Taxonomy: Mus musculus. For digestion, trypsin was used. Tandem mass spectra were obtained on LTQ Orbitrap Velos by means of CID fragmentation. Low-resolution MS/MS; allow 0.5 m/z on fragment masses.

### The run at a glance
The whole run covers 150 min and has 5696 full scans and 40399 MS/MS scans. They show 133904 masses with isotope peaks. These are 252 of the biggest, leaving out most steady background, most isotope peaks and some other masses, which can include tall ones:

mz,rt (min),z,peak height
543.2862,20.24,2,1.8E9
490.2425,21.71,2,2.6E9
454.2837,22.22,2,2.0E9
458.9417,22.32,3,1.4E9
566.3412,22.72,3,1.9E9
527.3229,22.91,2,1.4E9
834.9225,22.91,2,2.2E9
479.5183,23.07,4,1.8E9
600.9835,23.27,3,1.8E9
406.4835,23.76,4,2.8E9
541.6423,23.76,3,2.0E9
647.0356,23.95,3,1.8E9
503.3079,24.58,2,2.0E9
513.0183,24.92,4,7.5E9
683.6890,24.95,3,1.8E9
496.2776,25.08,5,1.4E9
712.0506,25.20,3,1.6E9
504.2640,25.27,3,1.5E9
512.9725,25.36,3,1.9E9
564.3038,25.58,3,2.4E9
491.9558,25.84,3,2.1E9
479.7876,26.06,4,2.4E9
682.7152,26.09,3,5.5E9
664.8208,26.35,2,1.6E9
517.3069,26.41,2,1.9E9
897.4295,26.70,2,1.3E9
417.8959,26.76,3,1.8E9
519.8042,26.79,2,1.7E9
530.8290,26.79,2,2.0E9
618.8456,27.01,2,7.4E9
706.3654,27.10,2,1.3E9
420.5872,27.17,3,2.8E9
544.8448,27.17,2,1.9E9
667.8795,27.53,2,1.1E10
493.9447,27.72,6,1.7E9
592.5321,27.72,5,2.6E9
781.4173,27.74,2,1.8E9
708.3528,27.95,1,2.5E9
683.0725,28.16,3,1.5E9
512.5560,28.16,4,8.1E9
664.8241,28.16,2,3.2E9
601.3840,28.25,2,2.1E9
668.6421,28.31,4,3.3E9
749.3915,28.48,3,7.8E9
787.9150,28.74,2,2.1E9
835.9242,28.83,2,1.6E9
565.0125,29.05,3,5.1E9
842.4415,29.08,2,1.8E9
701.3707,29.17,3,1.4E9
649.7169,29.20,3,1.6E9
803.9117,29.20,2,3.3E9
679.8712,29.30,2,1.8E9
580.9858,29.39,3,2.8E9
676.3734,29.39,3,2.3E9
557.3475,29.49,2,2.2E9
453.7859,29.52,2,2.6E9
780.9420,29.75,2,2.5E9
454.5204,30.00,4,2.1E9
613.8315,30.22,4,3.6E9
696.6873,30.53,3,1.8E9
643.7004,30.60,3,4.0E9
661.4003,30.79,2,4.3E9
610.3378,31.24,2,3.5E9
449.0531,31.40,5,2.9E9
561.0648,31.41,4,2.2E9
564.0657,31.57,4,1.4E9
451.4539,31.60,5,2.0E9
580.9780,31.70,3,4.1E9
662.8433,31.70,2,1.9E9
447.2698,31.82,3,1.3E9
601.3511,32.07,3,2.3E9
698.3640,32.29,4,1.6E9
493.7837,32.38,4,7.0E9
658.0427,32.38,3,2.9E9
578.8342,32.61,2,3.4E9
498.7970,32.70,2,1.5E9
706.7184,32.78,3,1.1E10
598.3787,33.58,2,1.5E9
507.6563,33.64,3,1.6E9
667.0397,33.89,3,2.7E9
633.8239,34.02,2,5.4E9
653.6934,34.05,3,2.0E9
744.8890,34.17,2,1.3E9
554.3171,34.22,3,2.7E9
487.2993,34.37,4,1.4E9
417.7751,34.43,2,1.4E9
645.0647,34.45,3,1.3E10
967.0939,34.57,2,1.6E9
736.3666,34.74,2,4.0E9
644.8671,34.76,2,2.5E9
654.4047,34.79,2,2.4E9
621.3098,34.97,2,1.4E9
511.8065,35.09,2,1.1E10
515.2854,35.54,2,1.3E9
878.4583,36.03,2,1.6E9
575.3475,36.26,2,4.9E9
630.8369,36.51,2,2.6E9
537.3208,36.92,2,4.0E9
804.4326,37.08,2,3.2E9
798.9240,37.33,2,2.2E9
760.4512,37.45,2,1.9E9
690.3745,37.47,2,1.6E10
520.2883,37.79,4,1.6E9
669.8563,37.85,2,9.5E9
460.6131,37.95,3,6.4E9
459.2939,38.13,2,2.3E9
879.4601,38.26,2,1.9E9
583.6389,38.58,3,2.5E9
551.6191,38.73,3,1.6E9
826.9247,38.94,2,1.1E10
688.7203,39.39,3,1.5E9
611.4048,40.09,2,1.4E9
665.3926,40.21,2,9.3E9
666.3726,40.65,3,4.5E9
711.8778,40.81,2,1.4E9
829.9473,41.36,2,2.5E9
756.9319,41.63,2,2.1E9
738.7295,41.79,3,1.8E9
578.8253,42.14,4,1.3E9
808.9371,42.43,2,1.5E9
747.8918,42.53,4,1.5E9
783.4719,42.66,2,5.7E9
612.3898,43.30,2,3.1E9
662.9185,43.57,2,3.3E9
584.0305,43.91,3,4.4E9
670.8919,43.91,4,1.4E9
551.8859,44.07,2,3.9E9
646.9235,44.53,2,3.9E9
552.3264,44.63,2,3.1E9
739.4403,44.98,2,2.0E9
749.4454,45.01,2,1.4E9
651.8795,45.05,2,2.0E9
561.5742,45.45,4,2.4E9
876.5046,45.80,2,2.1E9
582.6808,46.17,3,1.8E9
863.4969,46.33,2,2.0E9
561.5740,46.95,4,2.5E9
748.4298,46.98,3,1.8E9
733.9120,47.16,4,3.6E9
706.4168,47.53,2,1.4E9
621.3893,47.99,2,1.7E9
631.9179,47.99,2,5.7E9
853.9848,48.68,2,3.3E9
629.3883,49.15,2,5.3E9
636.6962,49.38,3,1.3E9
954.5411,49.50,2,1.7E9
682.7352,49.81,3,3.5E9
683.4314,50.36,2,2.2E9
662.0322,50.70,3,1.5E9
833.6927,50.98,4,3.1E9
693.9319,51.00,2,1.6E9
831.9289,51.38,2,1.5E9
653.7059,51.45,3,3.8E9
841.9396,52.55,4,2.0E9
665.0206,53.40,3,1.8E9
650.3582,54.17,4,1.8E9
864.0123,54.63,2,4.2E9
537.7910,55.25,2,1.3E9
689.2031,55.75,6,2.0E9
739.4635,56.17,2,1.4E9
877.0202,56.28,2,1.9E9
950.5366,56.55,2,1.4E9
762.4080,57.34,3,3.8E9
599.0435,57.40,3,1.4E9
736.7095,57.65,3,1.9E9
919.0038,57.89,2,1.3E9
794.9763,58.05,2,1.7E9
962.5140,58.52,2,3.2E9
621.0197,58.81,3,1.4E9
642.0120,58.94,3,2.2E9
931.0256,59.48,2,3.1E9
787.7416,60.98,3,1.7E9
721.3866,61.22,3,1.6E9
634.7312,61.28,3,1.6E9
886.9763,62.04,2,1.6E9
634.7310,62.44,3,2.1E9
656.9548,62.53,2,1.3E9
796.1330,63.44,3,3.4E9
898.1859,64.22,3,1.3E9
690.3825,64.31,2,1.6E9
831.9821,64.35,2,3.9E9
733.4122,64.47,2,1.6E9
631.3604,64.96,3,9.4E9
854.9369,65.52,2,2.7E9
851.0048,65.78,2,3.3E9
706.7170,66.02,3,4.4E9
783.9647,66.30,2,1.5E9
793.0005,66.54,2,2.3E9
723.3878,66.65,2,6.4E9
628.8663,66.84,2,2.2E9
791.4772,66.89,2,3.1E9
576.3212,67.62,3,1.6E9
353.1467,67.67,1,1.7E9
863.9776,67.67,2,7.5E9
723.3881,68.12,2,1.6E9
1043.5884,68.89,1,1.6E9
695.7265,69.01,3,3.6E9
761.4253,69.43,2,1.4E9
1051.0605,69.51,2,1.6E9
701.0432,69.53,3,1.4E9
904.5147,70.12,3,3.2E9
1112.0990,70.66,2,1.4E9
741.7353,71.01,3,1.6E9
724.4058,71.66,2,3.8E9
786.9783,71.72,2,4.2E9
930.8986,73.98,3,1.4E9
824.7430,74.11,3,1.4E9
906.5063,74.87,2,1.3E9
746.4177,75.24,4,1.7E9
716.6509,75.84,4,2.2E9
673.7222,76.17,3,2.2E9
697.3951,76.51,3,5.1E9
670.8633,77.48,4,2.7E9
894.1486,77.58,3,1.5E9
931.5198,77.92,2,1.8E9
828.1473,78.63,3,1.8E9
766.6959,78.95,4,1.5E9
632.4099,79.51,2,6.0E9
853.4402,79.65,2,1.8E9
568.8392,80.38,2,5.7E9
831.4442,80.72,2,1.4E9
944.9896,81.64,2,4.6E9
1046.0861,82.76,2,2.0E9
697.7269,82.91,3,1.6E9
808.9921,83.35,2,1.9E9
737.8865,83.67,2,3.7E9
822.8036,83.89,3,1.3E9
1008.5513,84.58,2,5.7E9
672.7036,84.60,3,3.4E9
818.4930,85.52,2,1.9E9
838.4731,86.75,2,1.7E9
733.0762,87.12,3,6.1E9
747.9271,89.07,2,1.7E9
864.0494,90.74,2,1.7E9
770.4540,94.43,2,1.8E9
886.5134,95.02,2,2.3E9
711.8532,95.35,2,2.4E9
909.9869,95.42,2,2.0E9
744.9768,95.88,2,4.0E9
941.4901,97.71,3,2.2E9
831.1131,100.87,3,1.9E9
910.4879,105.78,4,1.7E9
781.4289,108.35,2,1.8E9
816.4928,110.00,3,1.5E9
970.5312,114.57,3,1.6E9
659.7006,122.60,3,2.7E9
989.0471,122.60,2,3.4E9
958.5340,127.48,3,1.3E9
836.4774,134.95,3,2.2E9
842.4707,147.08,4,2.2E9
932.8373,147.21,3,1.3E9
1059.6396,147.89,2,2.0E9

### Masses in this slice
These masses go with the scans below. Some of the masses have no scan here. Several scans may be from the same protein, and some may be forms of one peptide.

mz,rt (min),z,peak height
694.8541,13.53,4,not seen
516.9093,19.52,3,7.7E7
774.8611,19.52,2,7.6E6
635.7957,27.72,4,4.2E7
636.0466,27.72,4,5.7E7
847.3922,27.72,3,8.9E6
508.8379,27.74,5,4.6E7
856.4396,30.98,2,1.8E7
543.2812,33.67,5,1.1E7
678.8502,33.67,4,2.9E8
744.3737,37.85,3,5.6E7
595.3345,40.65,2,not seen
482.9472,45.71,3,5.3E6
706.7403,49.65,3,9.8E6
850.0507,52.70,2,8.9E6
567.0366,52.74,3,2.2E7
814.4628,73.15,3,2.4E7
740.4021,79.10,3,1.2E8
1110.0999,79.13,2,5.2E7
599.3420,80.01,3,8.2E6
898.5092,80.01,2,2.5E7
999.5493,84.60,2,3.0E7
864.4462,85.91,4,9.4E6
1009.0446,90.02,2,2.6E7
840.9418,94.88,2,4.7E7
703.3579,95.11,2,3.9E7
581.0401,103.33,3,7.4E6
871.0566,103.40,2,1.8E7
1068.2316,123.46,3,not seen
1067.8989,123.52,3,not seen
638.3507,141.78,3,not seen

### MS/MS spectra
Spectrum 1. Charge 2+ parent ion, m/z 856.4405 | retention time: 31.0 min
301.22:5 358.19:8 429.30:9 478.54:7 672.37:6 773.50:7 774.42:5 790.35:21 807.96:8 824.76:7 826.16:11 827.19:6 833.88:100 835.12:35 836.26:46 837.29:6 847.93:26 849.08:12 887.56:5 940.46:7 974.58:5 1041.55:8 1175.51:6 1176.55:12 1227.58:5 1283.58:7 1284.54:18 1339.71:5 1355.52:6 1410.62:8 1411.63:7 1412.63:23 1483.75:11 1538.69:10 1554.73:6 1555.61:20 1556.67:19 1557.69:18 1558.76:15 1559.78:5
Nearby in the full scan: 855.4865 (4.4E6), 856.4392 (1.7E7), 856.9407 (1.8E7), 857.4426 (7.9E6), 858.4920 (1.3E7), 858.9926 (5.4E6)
Proposed peptide: (+229.16)-AGAGS(+27.99)ATLSMAYAGAR
How sure: 35%
Protein: Malate dehydrogenase, mitochondrial (Mdh2, P08249), if the peptide is right
Peak labels:
* 826.16 = y8
* 1283.58 = y13
* 301.22 = b1
* 358.19 = b2
* 429.30 = b3
* 672.37 = b6
* 773.50 = b7
* 1175.51 = b11
* 827.19 = y8 iso1

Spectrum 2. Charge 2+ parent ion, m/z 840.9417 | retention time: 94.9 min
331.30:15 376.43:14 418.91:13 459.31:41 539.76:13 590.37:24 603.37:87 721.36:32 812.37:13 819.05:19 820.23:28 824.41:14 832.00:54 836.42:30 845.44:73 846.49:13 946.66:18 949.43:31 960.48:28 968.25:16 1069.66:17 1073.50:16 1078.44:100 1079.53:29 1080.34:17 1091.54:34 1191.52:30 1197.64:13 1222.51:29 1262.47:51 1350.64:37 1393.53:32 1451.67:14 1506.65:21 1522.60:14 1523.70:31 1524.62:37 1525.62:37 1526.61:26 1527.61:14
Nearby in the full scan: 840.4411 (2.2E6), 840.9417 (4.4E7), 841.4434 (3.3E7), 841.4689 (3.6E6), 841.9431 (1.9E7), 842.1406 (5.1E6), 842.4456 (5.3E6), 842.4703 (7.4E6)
Proposed peptide: (+229.16)-TQMMDLELAMLR
How sure: 99%
Protein: Protein ITPRID2 (Itprid2, Q922B9)
Peak labels:
* 603.37 = y5
* 845.44 = y7
* 960.48 = y8
* 1091.54 = y9
* 1222.51 = y10
* 1350.64 = y11
* 331.30 = b1
* 459.31 = b2
* 590.37 = b3
* 721.36 = b4
* 836.42 = b5
* 949.43 = b6
* 1078.44 = b7
* 1191.52 = b8
* 1262.47 = b9
* 1393.53 = b10
* 1506.65 = b11
* 1073.50 = y9-H2O
* 832.00 = prec-H2O²⁺
* 846.49 = y7 iso1
* 1079.53 = b7 iso1

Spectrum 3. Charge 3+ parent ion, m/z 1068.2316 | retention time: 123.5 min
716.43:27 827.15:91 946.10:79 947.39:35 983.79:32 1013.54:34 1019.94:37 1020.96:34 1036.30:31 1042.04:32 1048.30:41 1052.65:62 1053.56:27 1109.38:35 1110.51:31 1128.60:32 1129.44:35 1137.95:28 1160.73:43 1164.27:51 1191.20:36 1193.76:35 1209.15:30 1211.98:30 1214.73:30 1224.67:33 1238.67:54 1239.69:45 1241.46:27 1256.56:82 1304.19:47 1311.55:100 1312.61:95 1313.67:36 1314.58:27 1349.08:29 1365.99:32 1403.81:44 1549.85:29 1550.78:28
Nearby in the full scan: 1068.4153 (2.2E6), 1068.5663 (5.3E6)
Proposed peptide: (+229.16)-GGQPWQLIEPVDGFHPNEVASLLQANR picked at isotope +1
How sure: 55%
Protein: Acyloxyacyl hydrolase (Aoah, O35298), if the peptide is right
Peak labels:
* 1214.73 = y11
* 1311.55 = y12
* 827.15 = y15²⁺
* 1365.99 = y24²⁺
* 1109.38 = b8
* 1238.67 = b9
* 1549.85 = b12
* 946.10 = b15²⁺
* 1349.08 = b23-NH3²⁺ or b23-H2O²⁺
* 1110.51 = b8 iso1
* 1239.69 = b9 iso1
* 1312.61 = y12 iso1
* 1550.78 = b12 iso1

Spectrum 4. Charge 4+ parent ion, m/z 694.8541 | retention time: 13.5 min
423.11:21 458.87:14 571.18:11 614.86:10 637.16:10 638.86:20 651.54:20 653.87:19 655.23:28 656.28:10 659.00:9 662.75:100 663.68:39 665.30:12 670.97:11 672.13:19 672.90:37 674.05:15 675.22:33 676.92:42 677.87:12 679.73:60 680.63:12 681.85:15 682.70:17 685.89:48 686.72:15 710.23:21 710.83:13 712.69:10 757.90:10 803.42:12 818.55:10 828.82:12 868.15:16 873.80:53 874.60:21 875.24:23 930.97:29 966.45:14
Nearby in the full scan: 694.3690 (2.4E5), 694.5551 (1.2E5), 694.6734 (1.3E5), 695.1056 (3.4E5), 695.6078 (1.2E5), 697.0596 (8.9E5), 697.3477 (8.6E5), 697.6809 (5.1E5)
Proposed peptide: (+229.16)-K(+229.16)EEAPQSEGTRLEEC(+125.05)HHGR
How sure: 99%
Protein: Protein ITPRID2 (Itprid2, Q922B9)
Peak labels:
* 710.23 = y11²⁺
* 818.55 = y13²⁺
* 930.97 = y15²⁺
* 966.45 = y16²⁺
* 458.87 = b4²⁺
* 614.86 = b7²⁺
* 679.73 = b8²⁺

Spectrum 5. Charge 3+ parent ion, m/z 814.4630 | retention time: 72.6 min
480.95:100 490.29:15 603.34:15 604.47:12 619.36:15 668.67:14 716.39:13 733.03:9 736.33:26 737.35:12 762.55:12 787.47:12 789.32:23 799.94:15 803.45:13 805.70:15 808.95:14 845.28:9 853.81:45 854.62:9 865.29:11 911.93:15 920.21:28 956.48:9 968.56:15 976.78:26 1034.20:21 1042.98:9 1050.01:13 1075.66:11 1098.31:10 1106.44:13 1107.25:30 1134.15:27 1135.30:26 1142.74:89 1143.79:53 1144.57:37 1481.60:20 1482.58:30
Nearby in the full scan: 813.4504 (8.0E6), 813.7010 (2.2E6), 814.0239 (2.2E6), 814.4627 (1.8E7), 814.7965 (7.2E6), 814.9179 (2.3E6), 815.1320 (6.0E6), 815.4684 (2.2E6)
Proposed peptide: (+229.16)-NYNDELQFLDK(+229.16)INK(+229.16)
How sure: 99%
Protein: RNA-splicing ligase RtcB homolog (Rtcb, Q99LF4)
Peak labels:
* 490.29 = y2
* 603.34 = y3
* 480.95 = y4²⁺
* 1075.66 = y5
* 668.67 = y7²⁺
* 789.32 = y9²⁺
* 853.81 = y10²⁺
* 1050.01 = y13²⁺
* 736.33 = b4
* 865.29 = b5
* 1106.44 = b7
* 1481.60 = b10
* 920.21 = b11²⁺
* 976.78 = b12²⁺
* 737.35 = b4 iso1

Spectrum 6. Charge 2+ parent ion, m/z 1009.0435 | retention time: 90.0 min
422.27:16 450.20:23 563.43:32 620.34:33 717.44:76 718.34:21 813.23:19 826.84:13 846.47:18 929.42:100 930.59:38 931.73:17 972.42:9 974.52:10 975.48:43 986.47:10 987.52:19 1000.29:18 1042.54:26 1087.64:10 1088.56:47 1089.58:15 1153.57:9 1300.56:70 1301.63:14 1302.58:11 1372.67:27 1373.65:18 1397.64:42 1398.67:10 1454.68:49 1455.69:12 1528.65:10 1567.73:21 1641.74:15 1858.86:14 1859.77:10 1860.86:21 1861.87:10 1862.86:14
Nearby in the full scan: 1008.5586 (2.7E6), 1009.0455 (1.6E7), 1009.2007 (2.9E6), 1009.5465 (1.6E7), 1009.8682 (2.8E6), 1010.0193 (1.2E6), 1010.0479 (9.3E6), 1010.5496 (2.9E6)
Proposed peptide: (+229.16)-GYLGPEQ(+0.98)LPDC(+125.05)LK(+229.16)
How sure: 95%
Protein: Malate dehydrogenase, mitochondrial (Mdh2, P08249)
Peak labels:
* 929.42 = y5
* 1042.54 = y6
* 1300.56 = y8
* 1397.64 = y9
* 1454.68 = y10
* 1567.73 = y11
* 450.20 = b2
* 563.43 = b3
* 620.34 = b4
* 846.47 = b6
* 975.48 = b7
* 1088.56 = b8
* 1528.65 = b11
* 1641.74 = b12
* 1153.57 = y7-H2O
* 422.27 = a2
* 717.44 = y3 or b5
* 1000.29 = prec-H2O²⁺
* 930.59 = y5 iso1
* 1089.58 = b8 iso1
* 1301.63 = y8 iso1
* 1398.67 = y9 iso1
* 1455.69 = y10 iso1

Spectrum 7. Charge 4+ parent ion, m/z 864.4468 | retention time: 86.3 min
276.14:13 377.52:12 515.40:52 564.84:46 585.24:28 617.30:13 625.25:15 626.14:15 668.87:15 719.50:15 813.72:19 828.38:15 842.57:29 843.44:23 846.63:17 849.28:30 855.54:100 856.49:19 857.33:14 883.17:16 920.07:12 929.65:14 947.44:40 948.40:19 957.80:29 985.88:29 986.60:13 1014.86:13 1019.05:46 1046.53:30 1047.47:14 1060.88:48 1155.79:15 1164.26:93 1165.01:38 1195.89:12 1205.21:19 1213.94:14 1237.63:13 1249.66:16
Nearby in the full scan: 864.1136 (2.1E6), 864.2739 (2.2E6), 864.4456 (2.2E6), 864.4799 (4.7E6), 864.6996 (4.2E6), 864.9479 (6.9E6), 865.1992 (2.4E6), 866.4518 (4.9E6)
Proposed peptide: (+229.16)-AGMGAHFQVPIVNNVEWETVPNHLPPDTR
How sure: 90%
Protein: rRNA methyltransferase 3, mitochondrial (Mrm3, Q5ND52)
Peak labels:
* 276.14 = y2
* 585.24 = y5
* 1046.53 = y9
* 1164.26 = y20²⁺
* 1213.94 = y21²⁺
* 617.30 = b5
* 515.40 = b8²⁺
* 564.84 = b9²⁺
* 719.50 = b12²⁺
* 883.17 = b15²⁺
* 947.44 = b16²⁺
* 1155.79 = b19²⁺
* 920.07 = b23³⁺
* 957.80 = b24³⁺
* 1060.88 = b27³⁺
* 1047.47 = y9 iso1

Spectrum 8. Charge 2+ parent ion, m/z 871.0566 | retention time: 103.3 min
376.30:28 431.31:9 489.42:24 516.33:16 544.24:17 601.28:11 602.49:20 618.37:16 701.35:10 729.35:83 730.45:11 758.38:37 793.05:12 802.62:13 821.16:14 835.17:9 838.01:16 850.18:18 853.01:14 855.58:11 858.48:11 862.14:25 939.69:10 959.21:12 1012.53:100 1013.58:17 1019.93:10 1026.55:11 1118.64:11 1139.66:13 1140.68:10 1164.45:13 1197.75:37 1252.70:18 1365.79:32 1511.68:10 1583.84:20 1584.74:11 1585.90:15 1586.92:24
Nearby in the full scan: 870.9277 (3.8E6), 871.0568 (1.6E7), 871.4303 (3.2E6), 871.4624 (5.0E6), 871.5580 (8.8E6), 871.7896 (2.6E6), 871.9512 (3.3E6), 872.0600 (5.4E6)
Proposed peptide: (+229.16)-SGGIGQPLSLLLK(+229.16)
How sure: 99%
Protein: Malate dehydrogenase, mitochondrial (Mdh2, P08249)
Peak labels:
* 376.30 = y1
* 489.42 = y2
* 602.49 = y3
* 802.62 = y5
* 1012.53 = y7
* 1197.75 = y9
* 431.31 = b3
* 544.24 = b4
* 601.28 = b5
* 729.35 = b6
* 939.69 = b8
* 1026.55 = b9
* 1139.66 = b10
* 1252.70 = b11
* 1365.79 = b12
* 516.33 = a4
* 701.35 = a6
* 862.14 = prec-H2O²⁺
* 730.45 = b6 iso1
* 1013.58 = y7 iso1

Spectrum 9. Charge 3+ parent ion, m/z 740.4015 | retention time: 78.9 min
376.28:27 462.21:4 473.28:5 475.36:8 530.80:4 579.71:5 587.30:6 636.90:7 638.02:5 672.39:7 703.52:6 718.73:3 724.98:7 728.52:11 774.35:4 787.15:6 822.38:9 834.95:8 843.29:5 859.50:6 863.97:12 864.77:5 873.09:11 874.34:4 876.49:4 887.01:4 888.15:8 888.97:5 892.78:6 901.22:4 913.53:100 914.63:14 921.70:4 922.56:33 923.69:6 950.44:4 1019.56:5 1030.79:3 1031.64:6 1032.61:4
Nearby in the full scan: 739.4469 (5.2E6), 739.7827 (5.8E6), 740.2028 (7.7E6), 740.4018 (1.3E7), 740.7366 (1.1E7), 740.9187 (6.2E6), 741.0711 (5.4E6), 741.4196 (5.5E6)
Proposed peptide: (+229.16)-VSGVEC(+125.05)MIVANDATVK(+229.16)
How sure: 90%
Protein: Methylcrotonoyl-CoA carboxylase beta chain, mitochondrial (Mccc2, Q3ULD5)
Peak labels:
* 376.28 = y1
* 475.36 = y2
* 876.49 = y6
* 473.28 = b3
* 587.30 = b8²⁺
* 672.39 = b10²⁺
* 822.38 = b13²⁺
* 873.09 = b14²⁺
* 922.56 = b15²⁺
* 859.50 = y6-NH3
* 863.97 = b14-H2O²⁺
* 913.53 = b15-H2O²⁺

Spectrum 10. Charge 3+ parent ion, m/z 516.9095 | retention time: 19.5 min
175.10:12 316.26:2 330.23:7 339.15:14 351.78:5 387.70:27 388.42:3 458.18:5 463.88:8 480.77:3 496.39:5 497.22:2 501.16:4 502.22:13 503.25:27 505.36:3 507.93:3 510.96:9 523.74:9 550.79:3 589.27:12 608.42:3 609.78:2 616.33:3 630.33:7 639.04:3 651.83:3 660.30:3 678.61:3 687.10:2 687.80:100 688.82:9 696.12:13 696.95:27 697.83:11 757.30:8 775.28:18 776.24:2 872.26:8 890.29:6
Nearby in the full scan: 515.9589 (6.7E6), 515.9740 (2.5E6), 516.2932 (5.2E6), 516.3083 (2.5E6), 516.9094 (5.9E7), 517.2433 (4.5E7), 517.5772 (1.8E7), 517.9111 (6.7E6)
Proposed peptide: (+229.16)-TGDRDWAC(+125.05)DR
How sure: 99%
Protein: rRNA methyltransferase 3, mitochondrial (Mrm3, Q5ND52)
Peak labels:
* 175.10 = y1
* 589.27 = y4
* 775.28 = y5
* 890.29 = y6
* 523.74 = y7²⁺
* 609.78 = y9²⁺
* 503.25 = b3
* 330.23 = b4²⁺
* 387.70 = b5²⁺
* 480.77 = b6²⁺
* 630.33 = b8²⁺
* 687.80 = b9²⁺
* 501.16 = y3-NH3
* 510.96 = prec-H2O³⁺
* 776.24 = y5 iso1

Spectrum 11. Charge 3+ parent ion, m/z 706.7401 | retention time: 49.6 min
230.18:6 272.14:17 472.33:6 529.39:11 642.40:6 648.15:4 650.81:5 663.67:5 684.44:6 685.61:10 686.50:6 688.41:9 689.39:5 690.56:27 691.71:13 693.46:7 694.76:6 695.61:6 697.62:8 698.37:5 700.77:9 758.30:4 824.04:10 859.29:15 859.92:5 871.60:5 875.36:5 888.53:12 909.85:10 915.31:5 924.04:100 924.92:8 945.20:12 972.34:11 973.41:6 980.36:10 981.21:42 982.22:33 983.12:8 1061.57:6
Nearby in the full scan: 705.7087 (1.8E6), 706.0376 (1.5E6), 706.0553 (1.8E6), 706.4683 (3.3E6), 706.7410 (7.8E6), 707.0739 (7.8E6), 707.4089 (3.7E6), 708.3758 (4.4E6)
Proposed peptide: (+229.16)-LEAFGQGESVLK(+229.16)EPR
How sure: 99%
Protein: Protein misato homolog 1 (Msto1, Q2YDW2)
Peak labels:
* 272.14 = y2
* 758.30 = y4
* 871.60 = y5
* 529.39 = y7²⁺
* 824.04 = y13²⁺
* 888.53 = y14²⁺
* 472.33 = b2
* 690.56 = b4
* 875.36 = b6
* 1061.57 = b8
* 859.29 = b12²⁺
* 924.04 = b13²⁺
* 972.34 = b14²⁺
* 700.77 = prec-H2O³⁺
* 691.71 = b4 iso1

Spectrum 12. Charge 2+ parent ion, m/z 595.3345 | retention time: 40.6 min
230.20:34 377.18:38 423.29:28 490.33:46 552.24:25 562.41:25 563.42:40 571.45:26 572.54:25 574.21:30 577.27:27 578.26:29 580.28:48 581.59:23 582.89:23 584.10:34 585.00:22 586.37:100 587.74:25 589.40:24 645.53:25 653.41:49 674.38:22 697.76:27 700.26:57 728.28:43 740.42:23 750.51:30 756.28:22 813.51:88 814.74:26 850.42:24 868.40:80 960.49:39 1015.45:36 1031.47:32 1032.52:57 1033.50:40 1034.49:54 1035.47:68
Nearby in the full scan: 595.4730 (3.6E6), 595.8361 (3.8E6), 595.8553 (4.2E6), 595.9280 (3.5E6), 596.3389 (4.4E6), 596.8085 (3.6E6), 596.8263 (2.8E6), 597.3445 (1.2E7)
Proposed peptide: (+229.16)-FLYSQFR
How sure: 99%
Protein: Phospholipid-transporting ATPase IA (Atp8a1, P70704)
Peak labels:
* 700.26 = y5
* 813.51 = y6
* 377.18 = b1
* 490.33 = b2
* 653.41 = b3
* 740.42 = b4
* 868.40 = b5
* 1015.45 = b6
* 850.42 = b5-H2O
* 586.37 = prec-H2O²⁺

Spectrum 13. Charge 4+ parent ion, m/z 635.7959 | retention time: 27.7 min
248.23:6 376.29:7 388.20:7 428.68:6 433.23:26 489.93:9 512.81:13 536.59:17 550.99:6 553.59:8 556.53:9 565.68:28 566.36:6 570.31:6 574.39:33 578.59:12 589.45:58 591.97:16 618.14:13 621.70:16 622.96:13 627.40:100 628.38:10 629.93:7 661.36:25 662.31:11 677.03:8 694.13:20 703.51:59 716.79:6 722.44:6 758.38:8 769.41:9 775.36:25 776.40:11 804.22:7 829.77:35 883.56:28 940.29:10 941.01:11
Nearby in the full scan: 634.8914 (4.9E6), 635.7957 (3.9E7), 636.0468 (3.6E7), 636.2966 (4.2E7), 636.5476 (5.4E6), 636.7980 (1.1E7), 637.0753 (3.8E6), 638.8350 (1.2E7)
Proposed peptide: (+229.16)-NDPYHPDHFNC(+125.05)ANC(+125.05)GK(+229.16)
How sure: 99%
Protein: LIM and senescent cell antigen-like-containing domain protein (Lims1, A0A0R4J005)
Peak labels:
* 376.29 = y1
* 433.23 = y2
* 661.36 = y3
* 775.36 = y4
* 388.20 = y4²⁺
* 428.68 = b5²⁺
* 677.03 = b9²⁺
* 489.93 = b10³⁺
* 565.68 = b11³⁺
* 883.56 = b12²⁺
* 589.45 = b12³⁺
* 940.29 = b13²⁺
* 627.40 = b13³⁺
* 703.51 = b14³⁺
* 722.44 = b15³⁺
* 758.38 = y4-NH3
* 662.31 = y3 iso1
* 776.40 = y4 iso1

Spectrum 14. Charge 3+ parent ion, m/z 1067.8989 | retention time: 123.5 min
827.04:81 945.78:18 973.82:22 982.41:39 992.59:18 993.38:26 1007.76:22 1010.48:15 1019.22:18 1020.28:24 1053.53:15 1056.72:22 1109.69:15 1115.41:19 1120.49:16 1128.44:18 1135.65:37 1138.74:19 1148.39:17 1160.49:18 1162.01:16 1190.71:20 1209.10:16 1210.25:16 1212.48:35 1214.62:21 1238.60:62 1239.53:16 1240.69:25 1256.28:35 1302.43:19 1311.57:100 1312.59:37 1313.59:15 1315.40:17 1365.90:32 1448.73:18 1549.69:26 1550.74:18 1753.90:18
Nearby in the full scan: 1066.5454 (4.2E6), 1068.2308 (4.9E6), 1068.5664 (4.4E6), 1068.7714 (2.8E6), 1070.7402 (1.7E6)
Proposed peptide: (+229.16)-GGQPWQLIEPVDGFHPNEVASLLQANR
How sure: 90%
Protein: Acyloxyacyl hydrolase (Aoah, O35298)
Peak labels:
* 1214.62 = y11
* 1311.57 = y12
* 1448.73 = y13
* 827.04 = y15²⁺
* 982.41 = y18²⁺
* 1160.49 = y21²⁺
* 1365.90 = y24²⁺
* 1109.69 = b8
* 1238.60 = b9
* 1549.69 = b12
* 1753.90 = b14
* 945.78 = b15²⁺
* 1239.53 = b9 iso1
* 1312.59 = y12 iso1
* 1550.74 = b12 iso1

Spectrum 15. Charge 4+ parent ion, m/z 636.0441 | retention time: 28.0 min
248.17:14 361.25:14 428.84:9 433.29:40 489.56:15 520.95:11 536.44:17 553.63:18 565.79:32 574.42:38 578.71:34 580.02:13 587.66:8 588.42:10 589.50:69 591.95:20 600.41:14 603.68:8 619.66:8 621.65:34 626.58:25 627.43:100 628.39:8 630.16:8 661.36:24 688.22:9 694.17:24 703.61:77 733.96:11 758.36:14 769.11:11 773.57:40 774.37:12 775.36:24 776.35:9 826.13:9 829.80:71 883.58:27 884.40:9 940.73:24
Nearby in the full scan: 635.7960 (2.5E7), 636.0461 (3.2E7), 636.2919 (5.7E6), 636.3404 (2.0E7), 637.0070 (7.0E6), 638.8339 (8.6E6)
Proposed peptide: (+229.16)-NDPYHPDHFNC(+125.05)ANC(+125.05)GK(+229.16) picked at isotope +1
How sure: 25%
Close rivals: (+229.16)-N(+0.98)DPYHPDHFNC(+125.05)ANC(+125.05)GK(+229.16) (5%)
Protein: LIM and senescent cell antigen-like-containing domain protein (Lims1, A0A0R4J005), if the peptide is right
Peak labels (first sequence):
* 433.29 = y2
* 661.36 = y3
* 775.36 = y4
* 428.84 = b5²⁺
* 603.68 = b8²⁺
* 733.96 = b10²⁺
* 565.79 = b11³⁺
* 883.58 = b12²⁺
* 589.50 = b12³⁺
* 940.73 = b13²⁺
* 627.43 = b13³⁺
* 703.61 = b14³⁺
* 758.36 = y4-NH3
* 776.35 = y4 iso1

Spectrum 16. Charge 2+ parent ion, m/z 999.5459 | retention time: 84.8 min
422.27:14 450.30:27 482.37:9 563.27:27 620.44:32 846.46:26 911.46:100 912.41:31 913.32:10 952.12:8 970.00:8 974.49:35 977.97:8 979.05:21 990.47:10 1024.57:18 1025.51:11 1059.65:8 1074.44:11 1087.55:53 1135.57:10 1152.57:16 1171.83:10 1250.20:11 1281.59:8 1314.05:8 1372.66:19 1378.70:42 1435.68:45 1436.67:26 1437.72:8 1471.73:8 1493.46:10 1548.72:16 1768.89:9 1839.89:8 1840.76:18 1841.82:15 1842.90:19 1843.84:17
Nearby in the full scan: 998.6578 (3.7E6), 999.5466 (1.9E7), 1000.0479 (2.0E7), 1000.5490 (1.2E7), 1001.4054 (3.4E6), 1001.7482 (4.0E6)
Compared with scan 6, the neutral mass is about 19.00 Da lighter. Recurring here: scan 6's b2, b3, b4 and b6. Moved by the same mass: that scan's y9 to 1378.70, y10 to 1435.68, y11 to 1548.72.
Proposed peptide: (+229.16)-GYLGPEQLPD(-18.01)C(+125.05)LK(+229.16)
How sure: 85%
Protein: Malate dehydrogenase, mitochondrial (Mdh2, P08249)
Peak labels:
* 911.46 = y5
* 1024.57 = y6
* 1152.57 = y7
* 1378.70 = y9
* 1435.68 = y10
* 1548.72 = y11
* 450.30 = b2
* 563.27 = b3
* 620.44 = b4
* 846.46 = b6
* 974.49 = b7
* 1087.55 = b8
* 1135.57 = y7-NH3
* 422.27 = a2
* 1281.59 = b10 or y8
* 990.47 = prec-H2O²⁺
* 912.41 = y5 iso1
* 1025.51 = y6 iso1
* 1436.67 = y10 iso1

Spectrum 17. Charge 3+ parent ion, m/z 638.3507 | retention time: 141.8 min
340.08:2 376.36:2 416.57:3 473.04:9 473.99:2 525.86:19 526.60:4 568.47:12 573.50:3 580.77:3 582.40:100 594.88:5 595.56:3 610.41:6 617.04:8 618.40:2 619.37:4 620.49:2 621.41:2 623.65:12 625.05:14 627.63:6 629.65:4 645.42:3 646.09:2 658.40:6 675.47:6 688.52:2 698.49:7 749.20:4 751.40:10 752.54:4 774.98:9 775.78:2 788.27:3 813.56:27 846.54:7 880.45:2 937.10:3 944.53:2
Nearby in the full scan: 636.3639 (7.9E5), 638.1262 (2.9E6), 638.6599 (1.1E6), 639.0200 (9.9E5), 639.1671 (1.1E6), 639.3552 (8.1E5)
Proposed peptide: not identified

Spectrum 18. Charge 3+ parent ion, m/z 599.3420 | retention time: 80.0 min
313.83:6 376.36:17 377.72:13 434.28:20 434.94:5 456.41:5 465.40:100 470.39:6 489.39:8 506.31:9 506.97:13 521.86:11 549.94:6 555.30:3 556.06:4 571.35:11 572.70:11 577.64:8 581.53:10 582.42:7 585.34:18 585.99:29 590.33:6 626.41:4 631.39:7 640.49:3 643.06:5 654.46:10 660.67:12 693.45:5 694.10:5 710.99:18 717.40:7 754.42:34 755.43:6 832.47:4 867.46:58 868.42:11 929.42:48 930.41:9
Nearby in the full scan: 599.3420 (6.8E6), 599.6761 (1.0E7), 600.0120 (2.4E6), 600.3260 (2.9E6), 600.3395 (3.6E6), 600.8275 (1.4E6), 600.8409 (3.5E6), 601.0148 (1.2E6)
Against scan 6, this peptide measures about 221.07 Da lighter. The peaks in common include that scan's y5. Shifted by that mass: scan 6's b7 to 754.42 (b5 here), b8 to 867.46 (b6 here).
Proposed peptide: (+229.16)-LGPEQLPDC(+125.05)LK(+229.16)
How sure: 99%
Protein: Malate dehydrogenase, mitochondrial (Mdh2, P08249)
Peak labels:
* 376.36 = y1
* 489.39 = y2
* 717.40 = y3
* 832.47 = y4
* 929.42 = y5
* 465.40 = y5²⁺
* 521.86 = y6²⁺
* 585.99 = y7²⁺
* 626.41 = b4
* 754.42 = b5
* 377.72 = b5²⁺
* 867.46 = b6
* 434.28 = b6²⁺
* 654.46 = b9²⁺
* 710.99 = b10²⁺
* 755.43 = b5 iso1
* 868.42 = b6 iso1
* 930.41 = y5 iso1

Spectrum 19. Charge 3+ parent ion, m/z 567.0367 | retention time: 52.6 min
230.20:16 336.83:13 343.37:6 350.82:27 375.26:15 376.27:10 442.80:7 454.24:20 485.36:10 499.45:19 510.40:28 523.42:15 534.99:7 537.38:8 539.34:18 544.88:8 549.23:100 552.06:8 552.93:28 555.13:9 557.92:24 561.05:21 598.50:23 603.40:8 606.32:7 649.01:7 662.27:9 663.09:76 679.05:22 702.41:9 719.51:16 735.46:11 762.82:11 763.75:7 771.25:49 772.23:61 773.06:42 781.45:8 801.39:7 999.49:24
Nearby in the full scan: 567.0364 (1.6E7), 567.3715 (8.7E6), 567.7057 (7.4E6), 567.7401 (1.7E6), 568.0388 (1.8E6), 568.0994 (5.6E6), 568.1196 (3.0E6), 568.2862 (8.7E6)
Proposed peptide: (+229.16)-LK(+229.16)PSLVVELSR
How sure: 99%
Protein: AP-5 complex subunit zeta-1 (Ap5z1, Q3U829)
Peak labels:
* 375.26 = y3
* 603.40 = y5
* 702.41 = y6
* 999.49 = y9
* 679.05 = y10²⁺
* 350.82 = b2²⁺
* 499.45 = b5²⁺
* 549.23 = b6²⁺
* 598.50 = b7²⁺
* 663.09 = b8²⁺
* 719.51 = b9²⁺
* 762.82 = b10²⁺
* 561.05 = prec-H2O³⁺

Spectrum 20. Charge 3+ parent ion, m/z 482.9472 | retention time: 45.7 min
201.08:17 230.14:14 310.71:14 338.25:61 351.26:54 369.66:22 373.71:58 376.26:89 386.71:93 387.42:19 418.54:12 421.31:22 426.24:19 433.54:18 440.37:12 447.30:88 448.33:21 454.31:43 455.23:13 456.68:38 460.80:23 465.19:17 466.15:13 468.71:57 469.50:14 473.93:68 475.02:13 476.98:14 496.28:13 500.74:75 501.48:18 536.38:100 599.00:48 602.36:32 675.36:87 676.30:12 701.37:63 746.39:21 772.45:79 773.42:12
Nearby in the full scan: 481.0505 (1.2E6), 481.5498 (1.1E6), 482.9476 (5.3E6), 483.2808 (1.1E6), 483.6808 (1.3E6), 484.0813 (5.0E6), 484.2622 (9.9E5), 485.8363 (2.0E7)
Proposed peptide: (+229.16)-MVAAVAC(+125.05)AK(+229.16)
How sure: 99%
Protein: Methylcrotonoyl-CoA carboxylase beta chain, mitochondrial (Mccc2, Q3ULD5)
Peak labels:
* 376.26 = y1
* 447.30 = y2
* 675.36 = y3
* 338.25 = y3²⁺
* 746.39 = y4
* 373.71 = y4²⁺
* 602.36 = b4
* 701.37 = b5
* 351.26 = b5²⁺
* 772.45 = b6
* 386.71 = b6²⁺
* 500.74 = b7²⁺
* 536.38 = b8²⁺
* 476.98 = prec-H2O³⁺
* 448.33 = y2 iso1
* 676.30 = y3 iso1
* 773.42 = b6 iso1

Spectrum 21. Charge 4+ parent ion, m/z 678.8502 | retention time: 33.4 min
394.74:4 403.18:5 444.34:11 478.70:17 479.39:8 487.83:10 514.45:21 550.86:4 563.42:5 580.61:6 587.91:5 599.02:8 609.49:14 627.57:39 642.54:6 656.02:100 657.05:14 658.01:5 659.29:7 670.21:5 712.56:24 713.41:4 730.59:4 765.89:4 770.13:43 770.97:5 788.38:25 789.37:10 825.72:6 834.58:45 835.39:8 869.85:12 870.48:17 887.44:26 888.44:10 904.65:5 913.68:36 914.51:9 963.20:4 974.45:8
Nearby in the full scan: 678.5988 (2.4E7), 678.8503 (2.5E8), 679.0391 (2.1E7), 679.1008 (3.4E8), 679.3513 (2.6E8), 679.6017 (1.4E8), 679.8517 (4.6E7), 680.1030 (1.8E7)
Proposed peptide: (+229.16)-AATGEEVSAEDLGGADLHC(+125.05)RK(+229.16)
How sure: 99%
Protein: Methylcrotonoyl-CoA carboxylase beta chain, mitochondrial (Mccc2, Q3ULD5)
Peak labels:
* 563.42 = y6²⁺
* 599.02 = y7²⁺
* 627.57 = y8²⁺
* 656.02 = y9²⁺
* 712.56 = y10²⁺
* 770.13 = y11²⁺
* 834.58 = y12²⁺
* 869.85 = y13²⁺
* 913.68 = y14²⁺
* 609.49 = y14³⁺
* 963.20 = y15²⁺
* 659.29 = b5
* 788.38 = b6
* 887.44 = b7
* 444.34 = b7²⁺
* 974.45 = b8
* 487.83 = b8²⁺
* 587.91 = b10²⁺
* 730.59 = b13²⁺
* 514.45 = y2-H2O or b9-H2O²⁺
* 789.37 = b6 iso1
* 888.44 = b7 iso1

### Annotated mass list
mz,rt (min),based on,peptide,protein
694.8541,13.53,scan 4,(+229.16)-K(+229.16)EEAPQSEGTRLEEC(+125.05)HHGR,Itprid2
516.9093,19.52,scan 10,(+229.16)-TGDRDWAC(+125.05)DR,Mrm3
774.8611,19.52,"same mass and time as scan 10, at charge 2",(+229.16)-TGDRDWAC(+125.05)DR,Mrm3
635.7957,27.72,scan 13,(+229.16)-NDPYHPDHFNC(+125.05)ANC(+125.05)GK(+229.16),Lims1
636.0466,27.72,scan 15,(+229.16)-NDPYHPDHFNC(+125.05)ANC(+125.05)GK(+229.16) picked at isotope +1 (only a guess),"Lims1, if the peptide is right"
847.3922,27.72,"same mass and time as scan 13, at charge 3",(+229.16)-NDPYHPDHFNC(+125.05)ANC(+125.05)GK(+229.16),Lims1
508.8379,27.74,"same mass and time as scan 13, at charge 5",(+229.16)-NDPYHPDHFNC(+125.05)ANC(+125.05)GK(+229.16),Lims1
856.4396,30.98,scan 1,(+229.16)-AGAGS(+27.99)ATLSMAYAGAR (only a guess),"Mdh2, if the peptide is right"
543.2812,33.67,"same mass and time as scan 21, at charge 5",(+229.16)-AATGEEVSAEDLGGADLHC(+125.05)RK(+229.16),Mccc2
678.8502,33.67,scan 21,(+229.16)-AATGEEVSAEDLGGADLHC(+125.05)RK(+229.16),Mccc2
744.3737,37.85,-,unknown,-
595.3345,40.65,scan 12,(+229.16)-FLYSQFR,Atp8a1
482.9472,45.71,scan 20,(+229.16)-MVAAVAC(+125.05)AK(+229.16),Mccc2
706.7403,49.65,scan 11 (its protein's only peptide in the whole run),(+229.16)-LEAFGQGESVLK(+229.16)EPR,Msto1 (rests on one peptide)
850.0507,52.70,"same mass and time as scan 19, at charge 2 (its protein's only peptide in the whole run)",(+229.16)-LK(+229.16)PSLVVELSR,Ap5z1 (rests on one peptide)
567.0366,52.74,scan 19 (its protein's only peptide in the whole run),(+229.16)-LK(+229.16)PSLVVELSR,Ap5z1 (rests on one peptide)
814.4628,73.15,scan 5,(+229.16)-NYNDELQFLDK(+229.16)INK(+229.16),Rtcb
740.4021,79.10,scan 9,(+229.16)-VSGVEC(+125.05)MIVANDATVK(+229.16),Mccc2
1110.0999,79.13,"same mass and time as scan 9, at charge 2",(+229.16)-VSGVEC(+125.05)MIVANDATVK(+229.16),Mccc2
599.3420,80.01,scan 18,(+229.16)-LGPEQLPDC(+125.05)LK(+229.16),Mdh2
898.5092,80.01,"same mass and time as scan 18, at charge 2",(+229.16)-LGPEQLPDC(+125.05)LK(+229.16),Mdh2
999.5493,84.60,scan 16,(+229.16)-GYLGPEQLPD(-18.01)C(+125.05)LK(+229.16),Mdh2
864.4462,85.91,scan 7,(+229.16)-AGMGAHFQVPIVNNVEWETVPNHLPPDTR,Mrm3
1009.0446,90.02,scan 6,(+229.16)-GYLGPEQ(+0.98)LPDC(+125.05)LK(+229.16),Mdh2
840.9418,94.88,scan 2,(+229.16)-TQMMDLELAMLR,Itprid2
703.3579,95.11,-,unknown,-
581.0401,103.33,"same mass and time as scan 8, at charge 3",(+229.16)-SGGIGQPLSLLLK(+229.16),Mdh2
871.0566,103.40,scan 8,(+229.16)-SGGIGQPLSLLLK(+229.16),Mdh2
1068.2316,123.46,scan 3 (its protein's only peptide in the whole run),(+229.16)-GGQPWQLIEPVDGFHPNEVASLLQANR picked at isotope +1 (uncertain),"Aoah, if the peptide is right (rests on one peptide)"
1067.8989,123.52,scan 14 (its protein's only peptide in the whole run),(+229.16)-GGQPWQLIEPVDGFHPNEVASLLQANR,Aoah (rests on one peptide)
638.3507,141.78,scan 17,unknown,-

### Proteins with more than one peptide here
- Scans 2 and 4: 2 peptides of Protein ITPRID2 (Itprid2, Q922B9). These scans cover residues 808-826 and 969-980 of its 1252 residues.
- Scans 6, 8, 16 and 18: 3 peptides of Malate dehydrogenase, mitochondrial (Mdh2, P08249). These scans cover residues 33-45 and 79-91 of its 338 residues. Scan 1 may belong here too.
- Scans 7 and 10: 2 peptides of rRNA methyltransferase 3, mitochondrial (Mrm3, Q5ND52). These scans cover residues 255-283 and 302-311 of its 418 residues.
- Scans 9, 20 and 21: 3 peptides of Methylcrotonoyl-CoA carboxylase beta chain, mitochondrial (Mccc2, Q3ULD5). These scans cover residues 126-141, 249-269 and 425-433 of its 563 residues.